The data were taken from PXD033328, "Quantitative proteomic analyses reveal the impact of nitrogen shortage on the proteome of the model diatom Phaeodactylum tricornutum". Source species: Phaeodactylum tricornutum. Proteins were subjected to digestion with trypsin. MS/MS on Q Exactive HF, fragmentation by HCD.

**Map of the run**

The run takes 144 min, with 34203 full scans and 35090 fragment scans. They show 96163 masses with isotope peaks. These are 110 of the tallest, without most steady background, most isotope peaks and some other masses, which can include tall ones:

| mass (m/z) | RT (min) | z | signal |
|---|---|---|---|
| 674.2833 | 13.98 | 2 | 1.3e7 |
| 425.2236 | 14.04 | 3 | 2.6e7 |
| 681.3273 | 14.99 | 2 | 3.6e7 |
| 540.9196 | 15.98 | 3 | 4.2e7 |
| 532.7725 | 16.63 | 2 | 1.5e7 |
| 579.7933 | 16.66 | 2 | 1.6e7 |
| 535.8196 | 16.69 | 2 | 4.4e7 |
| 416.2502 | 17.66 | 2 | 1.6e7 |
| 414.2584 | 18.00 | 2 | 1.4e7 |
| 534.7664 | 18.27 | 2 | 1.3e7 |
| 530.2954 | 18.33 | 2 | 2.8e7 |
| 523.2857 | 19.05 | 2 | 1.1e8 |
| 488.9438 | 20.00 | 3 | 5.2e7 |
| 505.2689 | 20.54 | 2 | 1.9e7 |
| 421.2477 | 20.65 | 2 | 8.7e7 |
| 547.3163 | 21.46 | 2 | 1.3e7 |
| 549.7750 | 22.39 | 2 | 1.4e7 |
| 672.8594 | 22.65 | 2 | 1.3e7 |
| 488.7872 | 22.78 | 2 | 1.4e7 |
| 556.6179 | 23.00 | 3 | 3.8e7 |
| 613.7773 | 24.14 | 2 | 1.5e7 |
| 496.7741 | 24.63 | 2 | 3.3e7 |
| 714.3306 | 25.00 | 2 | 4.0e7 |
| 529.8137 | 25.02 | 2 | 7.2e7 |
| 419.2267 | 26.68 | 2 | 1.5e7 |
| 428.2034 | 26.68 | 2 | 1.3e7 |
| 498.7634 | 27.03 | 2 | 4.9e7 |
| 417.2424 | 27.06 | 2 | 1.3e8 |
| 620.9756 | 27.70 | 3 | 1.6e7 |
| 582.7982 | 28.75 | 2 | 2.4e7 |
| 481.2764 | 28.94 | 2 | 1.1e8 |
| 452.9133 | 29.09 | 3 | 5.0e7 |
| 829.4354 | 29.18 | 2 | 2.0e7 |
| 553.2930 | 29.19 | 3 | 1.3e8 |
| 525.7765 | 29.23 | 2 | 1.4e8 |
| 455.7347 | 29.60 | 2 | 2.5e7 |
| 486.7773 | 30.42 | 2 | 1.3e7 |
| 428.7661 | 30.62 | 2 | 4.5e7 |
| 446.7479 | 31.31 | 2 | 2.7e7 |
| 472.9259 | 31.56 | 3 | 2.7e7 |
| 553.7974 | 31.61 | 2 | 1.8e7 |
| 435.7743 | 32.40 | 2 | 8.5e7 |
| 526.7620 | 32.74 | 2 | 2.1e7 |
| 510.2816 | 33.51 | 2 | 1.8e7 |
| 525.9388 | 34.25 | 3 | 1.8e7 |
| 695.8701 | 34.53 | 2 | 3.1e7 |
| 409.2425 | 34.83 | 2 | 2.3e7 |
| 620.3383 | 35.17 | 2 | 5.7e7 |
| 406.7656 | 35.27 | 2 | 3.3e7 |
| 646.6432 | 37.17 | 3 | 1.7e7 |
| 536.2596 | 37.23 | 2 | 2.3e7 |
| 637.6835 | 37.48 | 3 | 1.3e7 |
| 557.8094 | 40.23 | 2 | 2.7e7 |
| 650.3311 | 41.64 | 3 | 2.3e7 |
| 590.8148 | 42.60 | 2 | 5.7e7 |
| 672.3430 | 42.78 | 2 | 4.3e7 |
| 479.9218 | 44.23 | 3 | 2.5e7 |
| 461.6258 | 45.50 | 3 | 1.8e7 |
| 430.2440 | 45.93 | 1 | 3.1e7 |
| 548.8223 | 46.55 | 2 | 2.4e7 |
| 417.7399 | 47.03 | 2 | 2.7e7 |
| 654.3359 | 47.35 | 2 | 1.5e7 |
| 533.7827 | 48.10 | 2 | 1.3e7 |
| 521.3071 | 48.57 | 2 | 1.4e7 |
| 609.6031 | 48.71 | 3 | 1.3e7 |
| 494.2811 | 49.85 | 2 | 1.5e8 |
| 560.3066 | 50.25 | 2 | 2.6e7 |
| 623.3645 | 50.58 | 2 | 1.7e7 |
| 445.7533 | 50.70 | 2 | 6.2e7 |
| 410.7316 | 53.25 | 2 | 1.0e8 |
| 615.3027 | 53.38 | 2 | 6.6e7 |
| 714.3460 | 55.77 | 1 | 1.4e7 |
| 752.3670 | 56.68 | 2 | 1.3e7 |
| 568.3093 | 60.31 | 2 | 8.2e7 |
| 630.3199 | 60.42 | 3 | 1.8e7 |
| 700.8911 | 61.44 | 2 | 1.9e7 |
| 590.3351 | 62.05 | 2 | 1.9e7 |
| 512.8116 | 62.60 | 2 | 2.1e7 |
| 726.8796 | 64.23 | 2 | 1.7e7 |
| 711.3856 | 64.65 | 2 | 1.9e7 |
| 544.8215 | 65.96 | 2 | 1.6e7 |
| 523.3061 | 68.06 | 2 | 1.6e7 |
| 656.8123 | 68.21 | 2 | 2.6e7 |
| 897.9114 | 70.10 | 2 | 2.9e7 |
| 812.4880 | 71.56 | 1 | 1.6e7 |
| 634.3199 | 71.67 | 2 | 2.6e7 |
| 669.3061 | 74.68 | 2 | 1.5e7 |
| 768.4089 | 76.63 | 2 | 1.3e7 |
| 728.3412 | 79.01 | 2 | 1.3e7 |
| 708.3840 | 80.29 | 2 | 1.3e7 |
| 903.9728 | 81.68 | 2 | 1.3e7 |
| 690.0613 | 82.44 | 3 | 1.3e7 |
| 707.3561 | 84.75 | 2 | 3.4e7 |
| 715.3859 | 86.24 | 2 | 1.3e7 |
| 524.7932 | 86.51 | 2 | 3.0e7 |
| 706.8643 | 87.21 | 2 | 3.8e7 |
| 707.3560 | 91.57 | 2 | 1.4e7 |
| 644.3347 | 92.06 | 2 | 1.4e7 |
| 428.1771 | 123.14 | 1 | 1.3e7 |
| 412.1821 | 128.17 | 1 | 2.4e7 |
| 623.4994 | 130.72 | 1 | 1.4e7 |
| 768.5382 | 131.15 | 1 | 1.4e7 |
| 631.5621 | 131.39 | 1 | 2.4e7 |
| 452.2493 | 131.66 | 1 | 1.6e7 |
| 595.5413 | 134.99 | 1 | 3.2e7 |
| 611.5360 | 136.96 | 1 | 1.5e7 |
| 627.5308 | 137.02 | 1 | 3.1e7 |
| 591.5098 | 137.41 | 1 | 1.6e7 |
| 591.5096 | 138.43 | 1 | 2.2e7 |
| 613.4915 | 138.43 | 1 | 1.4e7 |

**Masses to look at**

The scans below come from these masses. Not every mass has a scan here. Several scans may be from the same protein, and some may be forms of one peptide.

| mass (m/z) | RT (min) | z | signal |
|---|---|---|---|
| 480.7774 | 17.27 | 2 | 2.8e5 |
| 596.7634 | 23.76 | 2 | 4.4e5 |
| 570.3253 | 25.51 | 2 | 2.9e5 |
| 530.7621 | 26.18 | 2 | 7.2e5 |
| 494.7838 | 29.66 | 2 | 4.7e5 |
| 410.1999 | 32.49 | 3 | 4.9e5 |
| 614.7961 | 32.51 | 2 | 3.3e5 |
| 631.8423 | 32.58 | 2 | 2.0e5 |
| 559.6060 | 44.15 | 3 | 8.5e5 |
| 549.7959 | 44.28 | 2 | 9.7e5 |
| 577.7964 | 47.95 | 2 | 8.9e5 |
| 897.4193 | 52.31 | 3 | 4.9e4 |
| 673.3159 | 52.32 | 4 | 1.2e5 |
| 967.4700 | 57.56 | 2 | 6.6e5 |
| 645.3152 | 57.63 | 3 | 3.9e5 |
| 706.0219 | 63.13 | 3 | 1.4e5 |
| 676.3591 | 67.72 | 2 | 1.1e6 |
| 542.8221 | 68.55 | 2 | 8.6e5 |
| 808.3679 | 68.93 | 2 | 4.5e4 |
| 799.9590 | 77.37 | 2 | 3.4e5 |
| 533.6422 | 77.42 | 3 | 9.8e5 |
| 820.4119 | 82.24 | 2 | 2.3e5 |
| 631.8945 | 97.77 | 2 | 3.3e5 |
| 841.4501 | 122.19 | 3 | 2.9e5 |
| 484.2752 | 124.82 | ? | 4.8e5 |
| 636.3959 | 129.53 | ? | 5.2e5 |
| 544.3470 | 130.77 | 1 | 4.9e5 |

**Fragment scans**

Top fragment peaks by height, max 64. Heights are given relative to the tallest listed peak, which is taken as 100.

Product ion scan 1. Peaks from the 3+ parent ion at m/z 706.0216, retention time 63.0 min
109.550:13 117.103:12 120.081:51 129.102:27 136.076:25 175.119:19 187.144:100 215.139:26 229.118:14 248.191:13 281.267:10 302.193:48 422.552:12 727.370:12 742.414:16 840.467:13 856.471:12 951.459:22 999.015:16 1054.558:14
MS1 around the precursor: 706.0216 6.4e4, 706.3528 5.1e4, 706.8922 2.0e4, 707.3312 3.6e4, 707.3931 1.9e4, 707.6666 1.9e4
Leading candidate: no reliable match

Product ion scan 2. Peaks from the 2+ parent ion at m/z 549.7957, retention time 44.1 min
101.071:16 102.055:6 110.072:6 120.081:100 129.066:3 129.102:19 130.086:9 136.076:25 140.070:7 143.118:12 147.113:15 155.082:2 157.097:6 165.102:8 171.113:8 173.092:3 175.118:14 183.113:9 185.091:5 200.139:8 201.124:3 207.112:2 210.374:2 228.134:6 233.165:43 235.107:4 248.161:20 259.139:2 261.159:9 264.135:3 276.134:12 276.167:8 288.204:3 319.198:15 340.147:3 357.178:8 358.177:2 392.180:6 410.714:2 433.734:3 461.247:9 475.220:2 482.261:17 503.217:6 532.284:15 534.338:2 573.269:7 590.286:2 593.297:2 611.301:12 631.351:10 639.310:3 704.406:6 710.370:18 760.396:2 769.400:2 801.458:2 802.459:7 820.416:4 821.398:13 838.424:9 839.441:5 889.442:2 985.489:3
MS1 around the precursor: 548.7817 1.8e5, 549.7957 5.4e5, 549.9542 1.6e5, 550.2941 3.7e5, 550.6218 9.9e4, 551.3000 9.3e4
Leading candidate: LFQVEYATK
Assignment confidence: 0.99
Next best: none
Peaks accounted for: y1 at 147.113, y2 at 248.161, y3 at 319.198, y4 at 482.261, y5 at 611.301, y6 at 710.370, y7 at 838.424, y8 at 985.489, b2 at 261.159, y1-H2O at 129.102, y1-NH3 at 130.086, y5-H2O at 593.297, y7-H2O at 820.416, y7-NH3 at 821.398, y7-H2O^2 at 410.714, a2 at 233.165, int AT-H2O at 155.082, int AT at 173.092, int QV-CO at 200.139, int YA-CO at 207.112, int QV at 228.134, int YA at 235.107, int FQ at 276.134, int QVE at 357.178, int VEY at 392.180, immonium Q at 101.071, immonium E at 102.055, immonium F at 120.081, immonium Y at 136.076
Likely interfering peptide: QYLGQVAGAEVAANTR, charge 3, m/z 549.95; its peaks: y1 at 175.118, y2 at 276.167, y4 at 461.247, y5 at 532.284, y6 at 631.351, b7 at 760.396

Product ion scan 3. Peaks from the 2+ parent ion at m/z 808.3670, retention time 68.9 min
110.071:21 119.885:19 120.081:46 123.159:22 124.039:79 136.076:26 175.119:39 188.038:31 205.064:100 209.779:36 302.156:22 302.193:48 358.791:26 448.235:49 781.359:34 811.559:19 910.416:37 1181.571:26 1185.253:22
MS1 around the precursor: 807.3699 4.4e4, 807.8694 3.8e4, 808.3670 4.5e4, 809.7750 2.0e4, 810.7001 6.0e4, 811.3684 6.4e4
Leading candidate: GM(+15.99)VESAIEFADIC(+57.02)R with an M+2 precursor
Assignment confidence: 0.80
Next best: none
Peaks accounted for: y1 at 175.119, y3 at 448.235, y6 at 781.359, y7 at 910.416, y10 at 1181.571, b2 at 205.064, immonium F at 120.081

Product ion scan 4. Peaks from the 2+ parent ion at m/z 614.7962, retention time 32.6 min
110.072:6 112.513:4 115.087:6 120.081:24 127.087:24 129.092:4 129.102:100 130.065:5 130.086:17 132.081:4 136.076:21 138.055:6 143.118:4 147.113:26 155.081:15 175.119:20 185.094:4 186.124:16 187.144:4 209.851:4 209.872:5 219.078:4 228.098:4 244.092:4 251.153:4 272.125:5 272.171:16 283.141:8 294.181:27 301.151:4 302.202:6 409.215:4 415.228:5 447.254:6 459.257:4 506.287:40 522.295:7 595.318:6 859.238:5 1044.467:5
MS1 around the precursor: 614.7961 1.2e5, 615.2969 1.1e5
Leading candidate: GKDQYDLDFK
Assignment confidence: 0.99
Next best: none
Peaks accounted for: y1 at 147.113, y2 at 294.181, y3 at 409.215, y4 at 522.295, b2 at 186.124, b3 at 301.151, y1-H2O at 129.102, y1-NH3 at 130.086, b3-H2O at 283.141, immonium F at 120.081, immonium Y at 136.076

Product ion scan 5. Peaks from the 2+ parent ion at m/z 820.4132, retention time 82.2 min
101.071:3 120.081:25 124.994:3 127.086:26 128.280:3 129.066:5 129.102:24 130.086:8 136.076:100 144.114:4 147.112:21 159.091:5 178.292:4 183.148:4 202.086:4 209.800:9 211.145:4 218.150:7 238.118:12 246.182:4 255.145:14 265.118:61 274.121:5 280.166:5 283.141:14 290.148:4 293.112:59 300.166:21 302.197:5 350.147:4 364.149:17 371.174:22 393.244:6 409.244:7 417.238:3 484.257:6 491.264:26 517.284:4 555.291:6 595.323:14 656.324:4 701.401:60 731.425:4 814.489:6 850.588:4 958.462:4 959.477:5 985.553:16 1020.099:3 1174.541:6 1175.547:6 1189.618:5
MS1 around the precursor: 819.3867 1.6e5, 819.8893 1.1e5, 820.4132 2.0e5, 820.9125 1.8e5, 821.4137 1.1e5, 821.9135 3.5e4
Leading candidate: YEASGFGNLPIC(+57.02)IAK
Assignment confidence: 0.99
Next best: none
Peaks accounted for: y1 at 147.112, y2 at 218.150, y4 at 491.264, y6 at 701.401, y7 at 814.489, y9 at 985.553, y11^2 at 595.323, b2 at 293.112, b3 at 364.149, y1-H2O at 129.102, y1-NH3 at 130.086, a2 at 265.118, int LP-CO at 183.148, int LP at 211.145, int IC(+57.02) at 274.121, int PIC(+57.02) at 371.174, int LPIC(+57.02) at 484.257, int PIC(+57.02)IA at 555.291, immonium F at 120.081, immonium Y at 136.076

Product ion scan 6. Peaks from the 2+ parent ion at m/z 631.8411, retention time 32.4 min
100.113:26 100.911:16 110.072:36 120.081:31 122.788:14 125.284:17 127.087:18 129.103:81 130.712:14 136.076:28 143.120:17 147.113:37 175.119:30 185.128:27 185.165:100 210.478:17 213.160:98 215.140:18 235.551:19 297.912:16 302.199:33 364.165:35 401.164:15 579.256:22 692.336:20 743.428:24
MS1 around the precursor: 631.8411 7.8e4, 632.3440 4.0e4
Leading candidate: IVIASSISQC(+57.02)GK
Assignment confidence: 0.75
Next best: none
Peaks accounted for: y1 at 147.113, y3 at 364.165, y5 at 579.256, y6 at 692.336, b2 at 213.160, y1-H2O at 129.103, a2 at 185.165

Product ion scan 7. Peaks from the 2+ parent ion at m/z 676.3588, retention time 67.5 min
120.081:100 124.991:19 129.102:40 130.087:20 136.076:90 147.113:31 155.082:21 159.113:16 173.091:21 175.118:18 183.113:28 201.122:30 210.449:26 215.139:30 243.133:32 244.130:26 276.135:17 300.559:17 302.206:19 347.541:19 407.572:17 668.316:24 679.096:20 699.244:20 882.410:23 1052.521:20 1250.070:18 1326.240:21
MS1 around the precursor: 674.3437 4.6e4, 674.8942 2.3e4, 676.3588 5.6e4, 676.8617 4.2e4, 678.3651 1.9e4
Leading candidate: ISVGLDVASSEFK
Assignment confidence: 0.90
Next best: none
Peaks accounted for: y1 at 147.113, y6 at 668.316, y8 at 882.410, y10 at 1052.521, b2 at 201.122, y1-H2O at 129.102, y1-NH3 at 130.087, b2-H2O at 183.113, int SVG at 244.130, immonium F at 120.081

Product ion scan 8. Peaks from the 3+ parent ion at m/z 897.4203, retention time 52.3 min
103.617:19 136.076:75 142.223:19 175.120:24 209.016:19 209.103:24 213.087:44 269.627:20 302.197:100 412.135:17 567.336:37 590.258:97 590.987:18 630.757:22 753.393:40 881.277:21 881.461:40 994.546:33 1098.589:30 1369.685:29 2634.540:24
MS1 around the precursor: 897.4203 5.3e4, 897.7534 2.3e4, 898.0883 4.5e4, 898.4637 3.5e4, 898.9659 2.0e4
Leading candidate: HASTVGASSSSYADPDYLQADLAHAR
Assignment confidence: 0.90
Next best: none
Peaks accounted for: y1 at 175.120, y5 at 567.336, y7 at 753.393, y8 at 881.461, y9 at 994.546, y12 at 1369.685, b2 at 209.103, int DP at 213.087, immonium Y at 136.076

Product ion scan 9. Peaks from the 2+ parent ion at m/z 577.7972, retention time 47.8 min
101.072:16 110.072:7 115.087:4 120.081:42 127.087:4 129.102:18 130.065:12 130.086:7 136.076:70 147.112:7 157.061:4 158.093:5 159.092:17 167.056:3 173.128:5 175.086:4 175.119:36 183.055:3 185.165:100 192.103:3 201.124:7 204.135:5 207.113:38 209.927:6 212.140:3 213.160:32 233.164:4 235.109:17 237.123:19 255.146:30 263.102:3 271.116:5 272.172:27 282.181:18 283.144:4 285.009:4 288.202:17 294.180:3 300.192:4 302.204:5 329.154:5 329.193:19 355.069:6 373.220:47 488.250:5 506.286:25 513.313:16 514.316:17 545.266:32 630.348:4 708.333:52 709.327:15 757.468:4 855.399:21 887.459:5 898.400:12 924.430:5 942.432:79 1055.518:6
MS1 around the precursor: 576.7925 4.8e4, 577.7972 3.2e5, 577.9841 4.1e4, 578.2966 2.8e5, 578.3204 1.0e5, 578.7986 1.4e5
Leading candidate: VLSFYGDTPR
Assignment confidence: 0.99
Next best: none
Peaks accounted for: y1 at 175.119, y2 at 272.172, y3 at 373.220, y4 at 488.250, y5 at 545.266, y6 at 708.333, y7 at 855.399, y8 at 942.432, y9 at 1055.518, b2 at 213.160, b3 at 300.192, y1-NH3 at 158.093, y2-NH3 at 255.146, y8-H2O at 924.430, b3-H2O at 282.181, a2 at 185.165, int LS-CO at 173.128, int LS at 201.124, int SF-CO at 207.113, int SF at 235.109, immonium F at 120.081, immonium Y at 136.076

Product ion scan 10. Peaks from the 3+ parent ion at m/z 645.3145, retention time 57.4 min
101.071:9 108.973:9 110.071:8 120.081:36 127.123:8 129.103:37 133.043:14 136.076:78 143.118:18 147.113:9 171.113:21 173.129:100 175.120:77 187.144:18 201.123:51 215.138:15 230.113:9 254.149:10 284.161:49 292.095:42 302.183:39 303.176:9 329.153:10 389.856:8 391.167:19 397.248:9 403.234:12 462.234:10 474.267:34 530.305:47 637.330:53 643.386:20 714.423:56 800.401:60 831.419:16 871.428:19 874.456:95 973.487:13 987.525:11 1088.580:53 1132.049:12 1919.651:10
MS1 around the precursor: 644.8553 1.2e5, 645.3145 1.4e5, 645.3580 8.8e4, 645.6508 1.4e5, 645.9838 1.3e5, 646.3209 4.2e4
Leading candidate: SGM(+15.99)VVGLGTGSTAYYAVER
Assignment confidence: 0.90
Next best: none
Peaks accounted for: y1 at 175.120, y3 at 403.234, y4 at 474.267, y5 at 637.330, y6 at 800.401, y7 at 871.428, b3 at 292.095, b4 at 391.167, immonium Y at 136.076

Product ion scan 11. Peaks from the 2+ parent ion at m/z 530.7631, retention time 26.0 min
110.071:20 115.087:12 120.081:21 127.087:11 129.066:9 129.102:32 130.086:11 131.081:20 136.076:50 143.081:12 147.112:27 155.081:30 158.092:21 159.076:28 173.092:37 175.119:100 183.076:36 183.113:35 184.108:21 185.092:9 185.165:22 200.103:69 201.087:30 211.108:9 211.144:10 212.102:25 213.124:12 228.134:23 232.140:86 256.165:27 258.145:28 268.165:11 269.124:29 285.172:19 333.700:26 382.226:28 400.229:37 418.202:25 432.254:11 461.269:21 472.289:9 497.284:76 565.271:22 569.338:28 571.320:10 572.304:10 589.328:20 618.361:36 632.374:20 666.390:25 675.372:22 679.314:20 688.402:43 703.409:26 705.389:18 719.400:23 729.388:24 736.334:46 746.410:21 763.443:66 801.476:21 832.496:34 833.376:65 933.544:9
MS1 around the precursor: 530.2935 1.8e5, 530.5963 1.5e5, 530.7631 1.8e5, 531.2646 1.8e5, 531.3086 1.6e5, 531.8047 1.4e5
Leading candidate: INPGNFADGR
Assignment confidence: 0.99
Next best: none
Peaks accounted for: y1 at 175.119, y2 at 232.140, y4 at 418.202, y5 at 565.271, y6 at 679.314, y7 at 736.334, b2 at 228.134, y1-NH3 at 158.092, b2-NH3 at 211.108, int NPG at 269.124, immonium F at 120.081

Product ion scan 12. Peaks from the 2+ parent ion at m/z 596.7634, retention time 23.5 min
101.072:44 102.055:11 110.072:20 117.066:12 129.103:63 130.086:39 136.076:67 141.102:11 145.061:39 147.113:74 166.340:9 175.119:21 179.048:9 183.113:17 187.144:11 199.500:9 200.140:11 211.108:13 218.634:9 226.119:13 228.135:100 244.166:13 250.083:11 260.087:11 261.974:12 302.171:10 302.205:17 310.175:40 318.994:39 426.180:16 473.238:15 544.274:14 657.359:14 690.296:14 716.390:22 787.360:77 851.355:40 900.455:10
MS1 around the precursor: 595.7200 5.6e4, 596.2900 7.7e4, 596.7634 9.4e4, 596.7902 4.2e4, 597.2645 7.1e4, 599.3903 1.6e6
Leading candidate: SGDEM(+15.99)IAYYK
Assignment confidence: 0.99
Next best: none
Peaks accounted for: y1 at 147.113, y2 at 310.175, y3 at 473.238, y4 at 544.274, y5 at 657.359, b2 at 145.061, b3 at 260.087, y1-H2O at 129.103, y1-NH3 at 130.086, y6-NH3 at 787.360, a2 at 117.066, immonium E at 102.055, immonium Y at 136.076

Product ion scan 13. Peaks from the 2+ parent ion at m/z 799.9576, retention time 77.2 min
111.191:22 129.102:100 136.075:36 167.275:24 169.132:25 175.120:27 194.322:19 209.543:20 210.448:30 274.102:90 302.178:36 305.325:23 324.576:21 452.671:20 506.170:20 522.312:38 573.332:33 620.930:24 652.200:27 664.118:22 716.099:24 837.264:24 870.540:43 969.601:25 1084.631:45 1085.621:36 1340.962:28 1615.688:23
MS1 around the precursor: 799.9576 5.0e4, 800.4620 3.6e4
Leading candidate: SGELKDVLAIPTSIR
Assignment confidence: 0.90
Next best: none
Peaks accounted for: y1 at 175.120, y5 at 573.332, y8 at 870.540, y9 at 969.601, y10 at 1084.631, b3 at 274.102

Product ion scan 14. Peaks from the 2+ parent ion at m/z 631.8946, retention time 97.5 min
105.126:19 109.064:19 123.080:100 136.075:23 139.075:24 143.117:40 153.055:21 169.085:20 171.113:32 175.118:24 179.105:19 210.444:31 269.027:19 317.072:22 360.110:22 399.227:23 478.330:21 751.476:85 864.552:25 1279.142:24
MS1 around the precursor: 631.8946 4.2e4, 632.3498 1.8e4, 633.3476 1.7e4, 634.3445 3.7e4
Leading candidate: AVLDLPVPVLAR
Assignment confidence: 0.90
Next best: none
Peaks accounted for: y1 at 175.118, y7 at 751.476, y8 at 864.552, b2 at 171.113, b4 at 399.227, a2 at 143.117

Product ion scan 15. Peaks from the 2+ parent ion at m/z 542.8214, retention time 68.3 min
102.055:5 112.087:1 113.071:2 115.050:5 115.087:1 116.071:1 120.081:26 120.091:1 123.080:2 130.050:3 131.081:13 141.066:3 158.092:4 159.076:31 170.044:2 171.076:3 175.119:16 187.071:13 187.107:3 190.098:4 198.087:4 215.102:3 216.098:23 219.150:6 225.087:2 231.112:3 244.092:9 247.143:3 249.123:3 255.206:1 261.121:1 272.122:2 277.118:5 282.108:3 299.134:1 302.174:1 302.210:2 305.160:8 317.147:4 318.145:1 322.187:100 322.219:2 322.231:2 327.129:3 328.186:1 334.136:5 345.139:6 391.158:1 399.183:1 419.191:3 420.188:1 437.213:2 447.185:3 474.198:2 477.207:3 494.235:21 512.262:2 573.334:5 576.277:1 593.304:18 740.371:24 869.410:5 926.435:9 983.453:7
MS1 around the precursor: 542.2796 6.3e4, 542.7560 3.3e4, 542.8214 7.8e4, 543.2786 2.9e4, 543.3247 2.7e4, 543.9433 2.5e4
Leading candidate: DVLAIPTSIR
Assignment confidence: 0.90
Next best: none
Peaks accounted for: y1 at 175.119, y5 at 573.334, b2 at 215.102, b3 at 328.186, y1-NH3 at 158.092, a2 at 187.107, immonium R-NH3 at 112.087

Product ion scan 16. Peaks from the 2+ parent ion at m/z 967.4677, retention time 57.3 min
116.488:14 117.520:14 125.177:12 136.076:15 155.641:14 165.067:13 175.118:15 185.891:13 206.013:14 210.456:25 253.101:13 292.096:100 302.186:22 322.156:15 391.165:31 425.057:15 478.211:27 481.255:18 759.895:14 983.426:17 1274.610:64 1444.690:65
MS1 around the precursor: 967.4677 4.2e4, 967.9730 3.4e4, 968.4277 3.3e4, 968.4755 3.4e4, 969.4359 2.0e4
The same neutral mass as scan 10, at another charge and at about the same time. Recurring here: that scan's b3, b4 and y1.
Leading candidate: SGM(+15.99)VVGLGTGSTAYYAVER
Assignment confidence: 0.90
Next best: none
Peaks accounted for: y1 at 175.118, y12 at 1274.610, y14 at 1444.690, b3 at 292.096, b4 at 391.165, immonium Y at 136.076

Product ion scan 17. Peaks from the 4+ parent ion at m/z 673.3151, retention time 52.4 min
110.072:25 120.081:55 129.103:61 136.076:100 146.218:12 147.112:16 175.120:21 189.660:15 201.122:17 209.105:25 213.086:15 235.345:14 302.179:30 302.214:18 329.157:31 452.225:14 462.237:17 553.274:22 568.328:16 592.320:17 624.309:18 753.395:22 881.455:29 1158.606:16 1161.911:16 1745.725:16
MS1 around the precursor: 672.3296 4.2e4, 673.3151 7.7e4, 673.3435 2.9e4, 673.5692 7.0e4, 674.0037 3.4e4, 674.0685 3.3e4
Same neutral mass as scan 8, at another charge and at about the same time. Recurring here: that scan's b2, y1, y7 and y8.
Leading candidate: HASTVGASSSSYADPDYLQADLAHAR
Assignment confidence: 0.60
Next best: none
Peaks accounted for: y1 at 175.120, y7 at 753.395, y8 at 881.455, b2 at 209.105, b6 at 553.274, b7 at 624.309, immonium H at 110.072, immonium Y at 136.076

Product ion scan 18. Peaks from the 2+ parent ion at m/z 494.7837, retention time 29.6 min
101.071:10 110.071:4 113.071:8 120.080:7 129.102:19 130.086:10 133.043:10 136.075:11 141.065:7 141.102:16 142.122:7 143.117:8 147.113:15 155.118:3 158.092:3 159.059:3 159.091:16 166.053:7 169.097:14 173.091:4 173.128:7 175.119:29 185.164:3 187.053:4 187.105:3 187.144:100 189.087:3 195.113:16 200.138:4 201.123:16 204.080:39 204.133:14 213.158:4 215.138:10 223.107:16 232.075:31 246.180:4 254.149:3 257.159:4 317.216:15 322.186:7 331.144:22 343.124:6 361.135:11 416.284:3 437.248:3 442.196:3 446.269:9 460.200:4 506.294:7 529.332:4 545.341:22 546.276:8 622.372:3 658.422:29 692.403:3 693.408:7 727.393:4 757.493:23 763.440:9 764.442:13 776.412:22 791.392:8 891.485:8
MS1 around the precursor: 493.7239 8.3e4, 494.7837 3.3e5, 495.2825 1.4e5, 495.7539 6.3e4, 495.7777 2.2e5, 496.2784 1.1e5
Leading candidate: C(+57.02)AVIVATVR
Assignment confidence: 0.99
Next best: none
Peaks accounted for: y1 at 175.119, y4 at 446.269, y5 at 545.341, y6 at 658.422, y7 at 757.493, b2 at 232.075, b3 at 331.144, y1-NH3 at 158.092, y2-NH3 at 257.159, a1 at 133.043, a2 at 204.080

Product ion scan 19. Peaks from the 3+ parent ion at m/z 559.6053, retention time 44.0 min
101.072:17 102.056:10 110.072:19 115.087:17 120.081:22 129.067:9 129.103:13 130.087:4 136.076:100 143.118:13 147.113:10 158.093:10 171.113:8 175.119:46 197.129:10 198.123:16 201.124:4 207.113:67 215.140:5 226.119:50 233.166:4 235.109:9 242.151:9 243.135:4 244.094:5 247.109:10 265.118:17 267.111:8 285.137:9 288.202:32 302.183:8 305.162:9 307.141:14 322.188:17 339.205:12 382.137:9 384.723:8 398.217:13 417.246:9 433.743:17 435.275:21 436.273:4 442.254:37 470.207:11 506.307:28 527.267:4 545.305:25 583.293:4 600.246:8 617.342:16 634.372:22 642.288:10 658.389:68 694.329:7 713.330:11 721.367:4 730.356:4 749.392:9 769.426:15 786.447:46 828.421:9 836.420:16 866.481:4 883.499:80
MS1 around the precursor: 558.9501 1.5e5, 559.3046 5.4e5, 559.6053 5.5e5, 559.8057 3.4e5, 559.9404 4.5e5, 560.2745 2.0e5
Leading candidate: IFHEDAQSDQALFR
Assignment confidence: 0.99
Next best: none
Peaks accounted for: y1 at 175.119, y2 at 322.188, y3 at 435.275, y4 at 506.307, y5 at 634.372, y6 at 749.392, y7 at 836.420, b3 at 398.217, b4 at 527.267, b5 at 642.288, b6 at 713.330, y1-NH3 at 158.093, y2-NH3 at 305.162, y5-NH3 at 617.342, a2 at 233.166, int HED at 382.137, immonium Q at 101.072, immonium E at 102.056, immonium H at 110.072, immonium F at 120.081
Likely interfering peptide: AYPQLQELR, charge 2, m/z 559.30; its peaks: b2 at 235.109, y2 at 288.202, y3 at 417.246, y4 at 545.305, y5 at 658.389, y6 at 786.447, y7 at 883.499

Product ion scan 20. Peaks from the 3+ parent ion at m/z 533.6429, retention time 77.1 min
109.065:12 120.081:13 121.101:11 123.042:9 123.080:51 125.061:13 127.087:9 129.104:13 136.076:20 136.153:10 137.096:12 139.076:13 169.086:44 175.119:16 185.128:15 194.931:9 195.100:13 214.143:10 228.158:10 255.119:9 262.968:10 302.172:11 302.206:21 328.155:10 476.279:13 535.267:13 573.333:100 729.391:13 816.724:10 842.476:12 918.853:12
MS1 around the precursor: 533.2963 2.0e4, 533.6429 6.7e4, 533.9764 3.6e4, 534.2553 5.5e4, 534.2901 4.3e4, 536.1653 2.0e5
Against scan 15, the neutral mass is about 514.28 Da heavier. Recurring here: that scan's y1 and y5. Shifted by that mass: that scan's b2 to 729.391 (b7 here), b3 to 842.476 (b8 here).
Leading candidate: SGELKDVLAIPTSIR
Assignment confidence: 0.90
Next best: none
Peaks accounted for: y1 at 175.119, y4 at 476.279, y5 at 573.333, b7 at 729.391, b8 at 842.476, int TSI at 302.172

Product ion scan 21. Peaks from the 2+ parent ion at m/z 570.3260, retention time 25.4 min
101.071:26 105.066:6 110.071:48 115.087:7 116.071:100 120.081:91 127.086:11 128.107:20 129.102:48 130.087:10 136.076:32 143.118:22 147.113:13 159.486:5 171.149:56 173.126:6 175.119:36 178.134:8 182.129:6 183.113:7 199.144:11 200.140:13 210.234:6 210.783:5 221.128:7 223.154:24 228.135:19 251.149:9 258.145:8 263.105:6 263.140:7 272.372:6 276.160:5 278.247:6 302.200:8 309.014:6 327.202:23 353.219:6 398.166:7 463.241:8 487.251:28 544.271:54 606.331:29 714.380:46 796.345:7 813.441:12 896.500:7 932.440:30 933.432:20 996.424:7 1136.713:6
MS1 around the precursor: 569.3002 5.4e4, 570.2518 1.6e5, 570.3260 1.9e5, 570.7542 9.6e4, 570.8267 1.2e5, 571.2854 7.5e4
Leading candidate: VVQVGIGPNEK
Assignment confidence: 0.99
Next best: none
Peaks accounted for: y1 at 147.113, y4 at 487.251, y5 at 544.271, y7 at 714.380, y8 at 813.441, b2 at 199.144, b3 at 327.202, y1-H2O at 129.102, y1-NH3 at 130.087, y2-H2O at 258.145, a2 at 171.149, int GIG at 228.135, int GPNE at 398.166, immonium Q at 101.071

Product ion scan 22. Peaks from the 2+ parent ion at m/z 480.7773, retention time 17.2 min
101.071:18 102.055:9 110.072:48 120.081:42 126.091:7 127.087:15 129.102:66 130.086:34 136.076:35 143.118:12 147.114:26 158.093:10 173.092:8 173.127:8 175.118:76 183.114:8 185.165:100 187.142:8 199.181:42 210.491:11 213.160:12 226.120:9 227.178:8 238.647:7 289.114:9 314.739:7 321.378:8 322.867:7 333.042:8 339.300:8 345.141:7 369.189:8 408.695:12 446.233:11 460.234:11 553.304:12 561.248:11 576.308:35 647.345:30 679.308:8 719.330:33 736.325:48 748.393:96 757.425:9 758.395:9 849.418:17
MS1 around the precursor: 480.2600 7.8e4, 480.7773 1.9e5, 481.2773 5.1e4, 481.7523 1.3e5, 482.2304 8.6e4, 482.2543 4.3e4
Leading candidate: LVTASSNLR
Assignment confidence: 0.75
Next best: none
Peaks accounted for: y1 at 175.118, y5 at 576.308, y6 at 647.345, y7 at 748.393, b2 at 213.160, y1-NH3 at 158.093, a2 at 185.165, int SSN at 289.114

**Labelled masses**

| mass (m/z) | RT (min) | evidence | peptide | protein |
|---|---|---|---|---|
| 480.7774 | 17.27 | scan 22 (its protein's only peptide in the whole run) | LVTASSNLR (uncertain) | THIF-type NAD/FAD binding fold domain-containing protein (A0A8J9TZ03), if the peptide is right (rests on one peptide) |
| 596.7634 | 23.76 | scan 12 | SGDEM(+15.99)IAYYK | phosphopyruvate hydratase (B7S3N7) |
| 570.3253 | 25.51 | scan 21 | VVQVGIGPNEK | FTHFS |
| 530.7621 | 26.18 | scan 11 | INPGNFADGR | HDS |
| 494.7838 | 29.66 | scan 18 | C(+57.02)AVIVATVR | FTHFS |
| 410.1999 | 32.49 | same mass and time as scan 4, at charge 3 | GKDQYDLDFK | phosphopyruvate hydratase (B7S3N7) |
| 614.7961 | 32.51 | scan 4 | GKDQYDLDFK | phosphopyruvate hydratase (B7S3N7) |
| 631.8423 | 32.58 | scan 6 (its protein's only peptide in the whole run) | IVIASSISQC(+57.02)GK (uncertain) | Uncharacterized protein (B7FTD8), if the peptide is right (rests on one peptide) |
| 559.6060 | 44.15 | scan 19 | IFHEDAQSDQALFR | FTHFS |
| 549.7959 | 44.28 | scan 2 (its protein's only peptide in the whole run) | LFQVEYATK | Proteasome subunit alpha type (B7GCR3) (rests on one peptide) |
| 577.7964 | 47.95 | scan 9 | VLSFYGDTPR | HDS |
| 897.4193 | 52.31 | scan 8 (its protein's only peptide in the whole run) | HASTVGASSSSYADPDYLQADLAHAR | Uncharacterized protein (B7G989) (rests on one peptide) |
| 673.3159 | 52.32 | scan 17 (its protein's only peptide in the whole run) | HASTVGASSSSYADPDYLQADLAHAR (uncertain) | Uncharacterized protein (B7G989), if the peptide is right (rests on one peptide) |
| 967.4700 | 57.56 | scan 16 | SGM(+15.99)VVGLGTGSTAYYAVER | ribose-5-phosphate isomerase (A0A8J9TF24) |
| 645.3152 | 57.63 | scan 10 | SGM(+15.99)VVGLGTGSTAYYAVER | ribose-5-phosphate isomerase (A0A8J9TF24) |
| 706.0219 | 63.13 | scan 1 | unassigned | - |
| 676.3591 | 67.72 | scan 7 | ISVGLDVASSEFK | phosphopyruvate hydratase (B7S3N7) |
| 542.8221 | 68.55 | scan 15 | DVLAIPTSIR | ribose-5-phosphate isomerase (A0A8J9TF24) |
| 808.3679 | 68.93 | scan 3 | GM(+15.99)VESAIEFADIC(+57.02)R with an M+2 precursor (uncertain) | HDS, if the peptide is right |
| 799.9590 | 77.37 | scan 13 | SGELKDVLAIPTSIR | ribose-5-phosphate isomerase (A0A8J9TF24) |
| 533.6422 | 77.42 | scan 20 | SGELKDVLAIPTSIR | ribose-5-phosphate isomerase (A0A8J9TF24) |
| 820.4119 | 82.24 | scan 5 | YEASGFGNLPIC(+57.02)IAK | FTHFS |
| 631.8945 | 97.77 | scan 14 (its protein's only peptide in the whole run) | AVLDLPVPVLAR | Eukaryotic translation initiation factor 3 subunit K (B7FU51) (rests on one peptide) |
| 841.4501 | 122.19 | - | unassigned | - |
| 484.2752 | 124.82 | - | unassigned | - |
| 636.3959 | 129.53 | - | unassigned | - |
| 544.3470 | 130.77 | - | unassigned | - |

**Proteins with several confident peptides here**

- Scans 4, 7 and 12: 3 peptides of phosphopyruvate hydratase (PHATRDRAFT_bd1572, B7S3N7). These scans cover residues 262-274, 277-286 and 299-308 of its 464 residues.
- Scans 5, 18, 19 and 21: 4 peptides of formate--tetrahydrofolate ligase (FTHFS, B7G9X0). These scans cover residues 180-193, 257-267, 424-432 and 584-598 of its 666 residues.
- Scans 9 and 11: 2 peptides of 4-hydroxy-3-methylbut-2-en-1-yl diphosphate synthase (ferredoxin), chloroplastic (HDS, B6DX96). These scans cover residues 182-191 and 243-252 of its 757 residues. Scan 3 may belong here too.
- Scans 10, 13, 15, 16 and 20: 3 peptides of ribose-5-phosphate isomerase (PTTT1_LOCUS7444, A0A8J9TF24). These scans cover residues 66-84 and 91-105 of its 287 residues.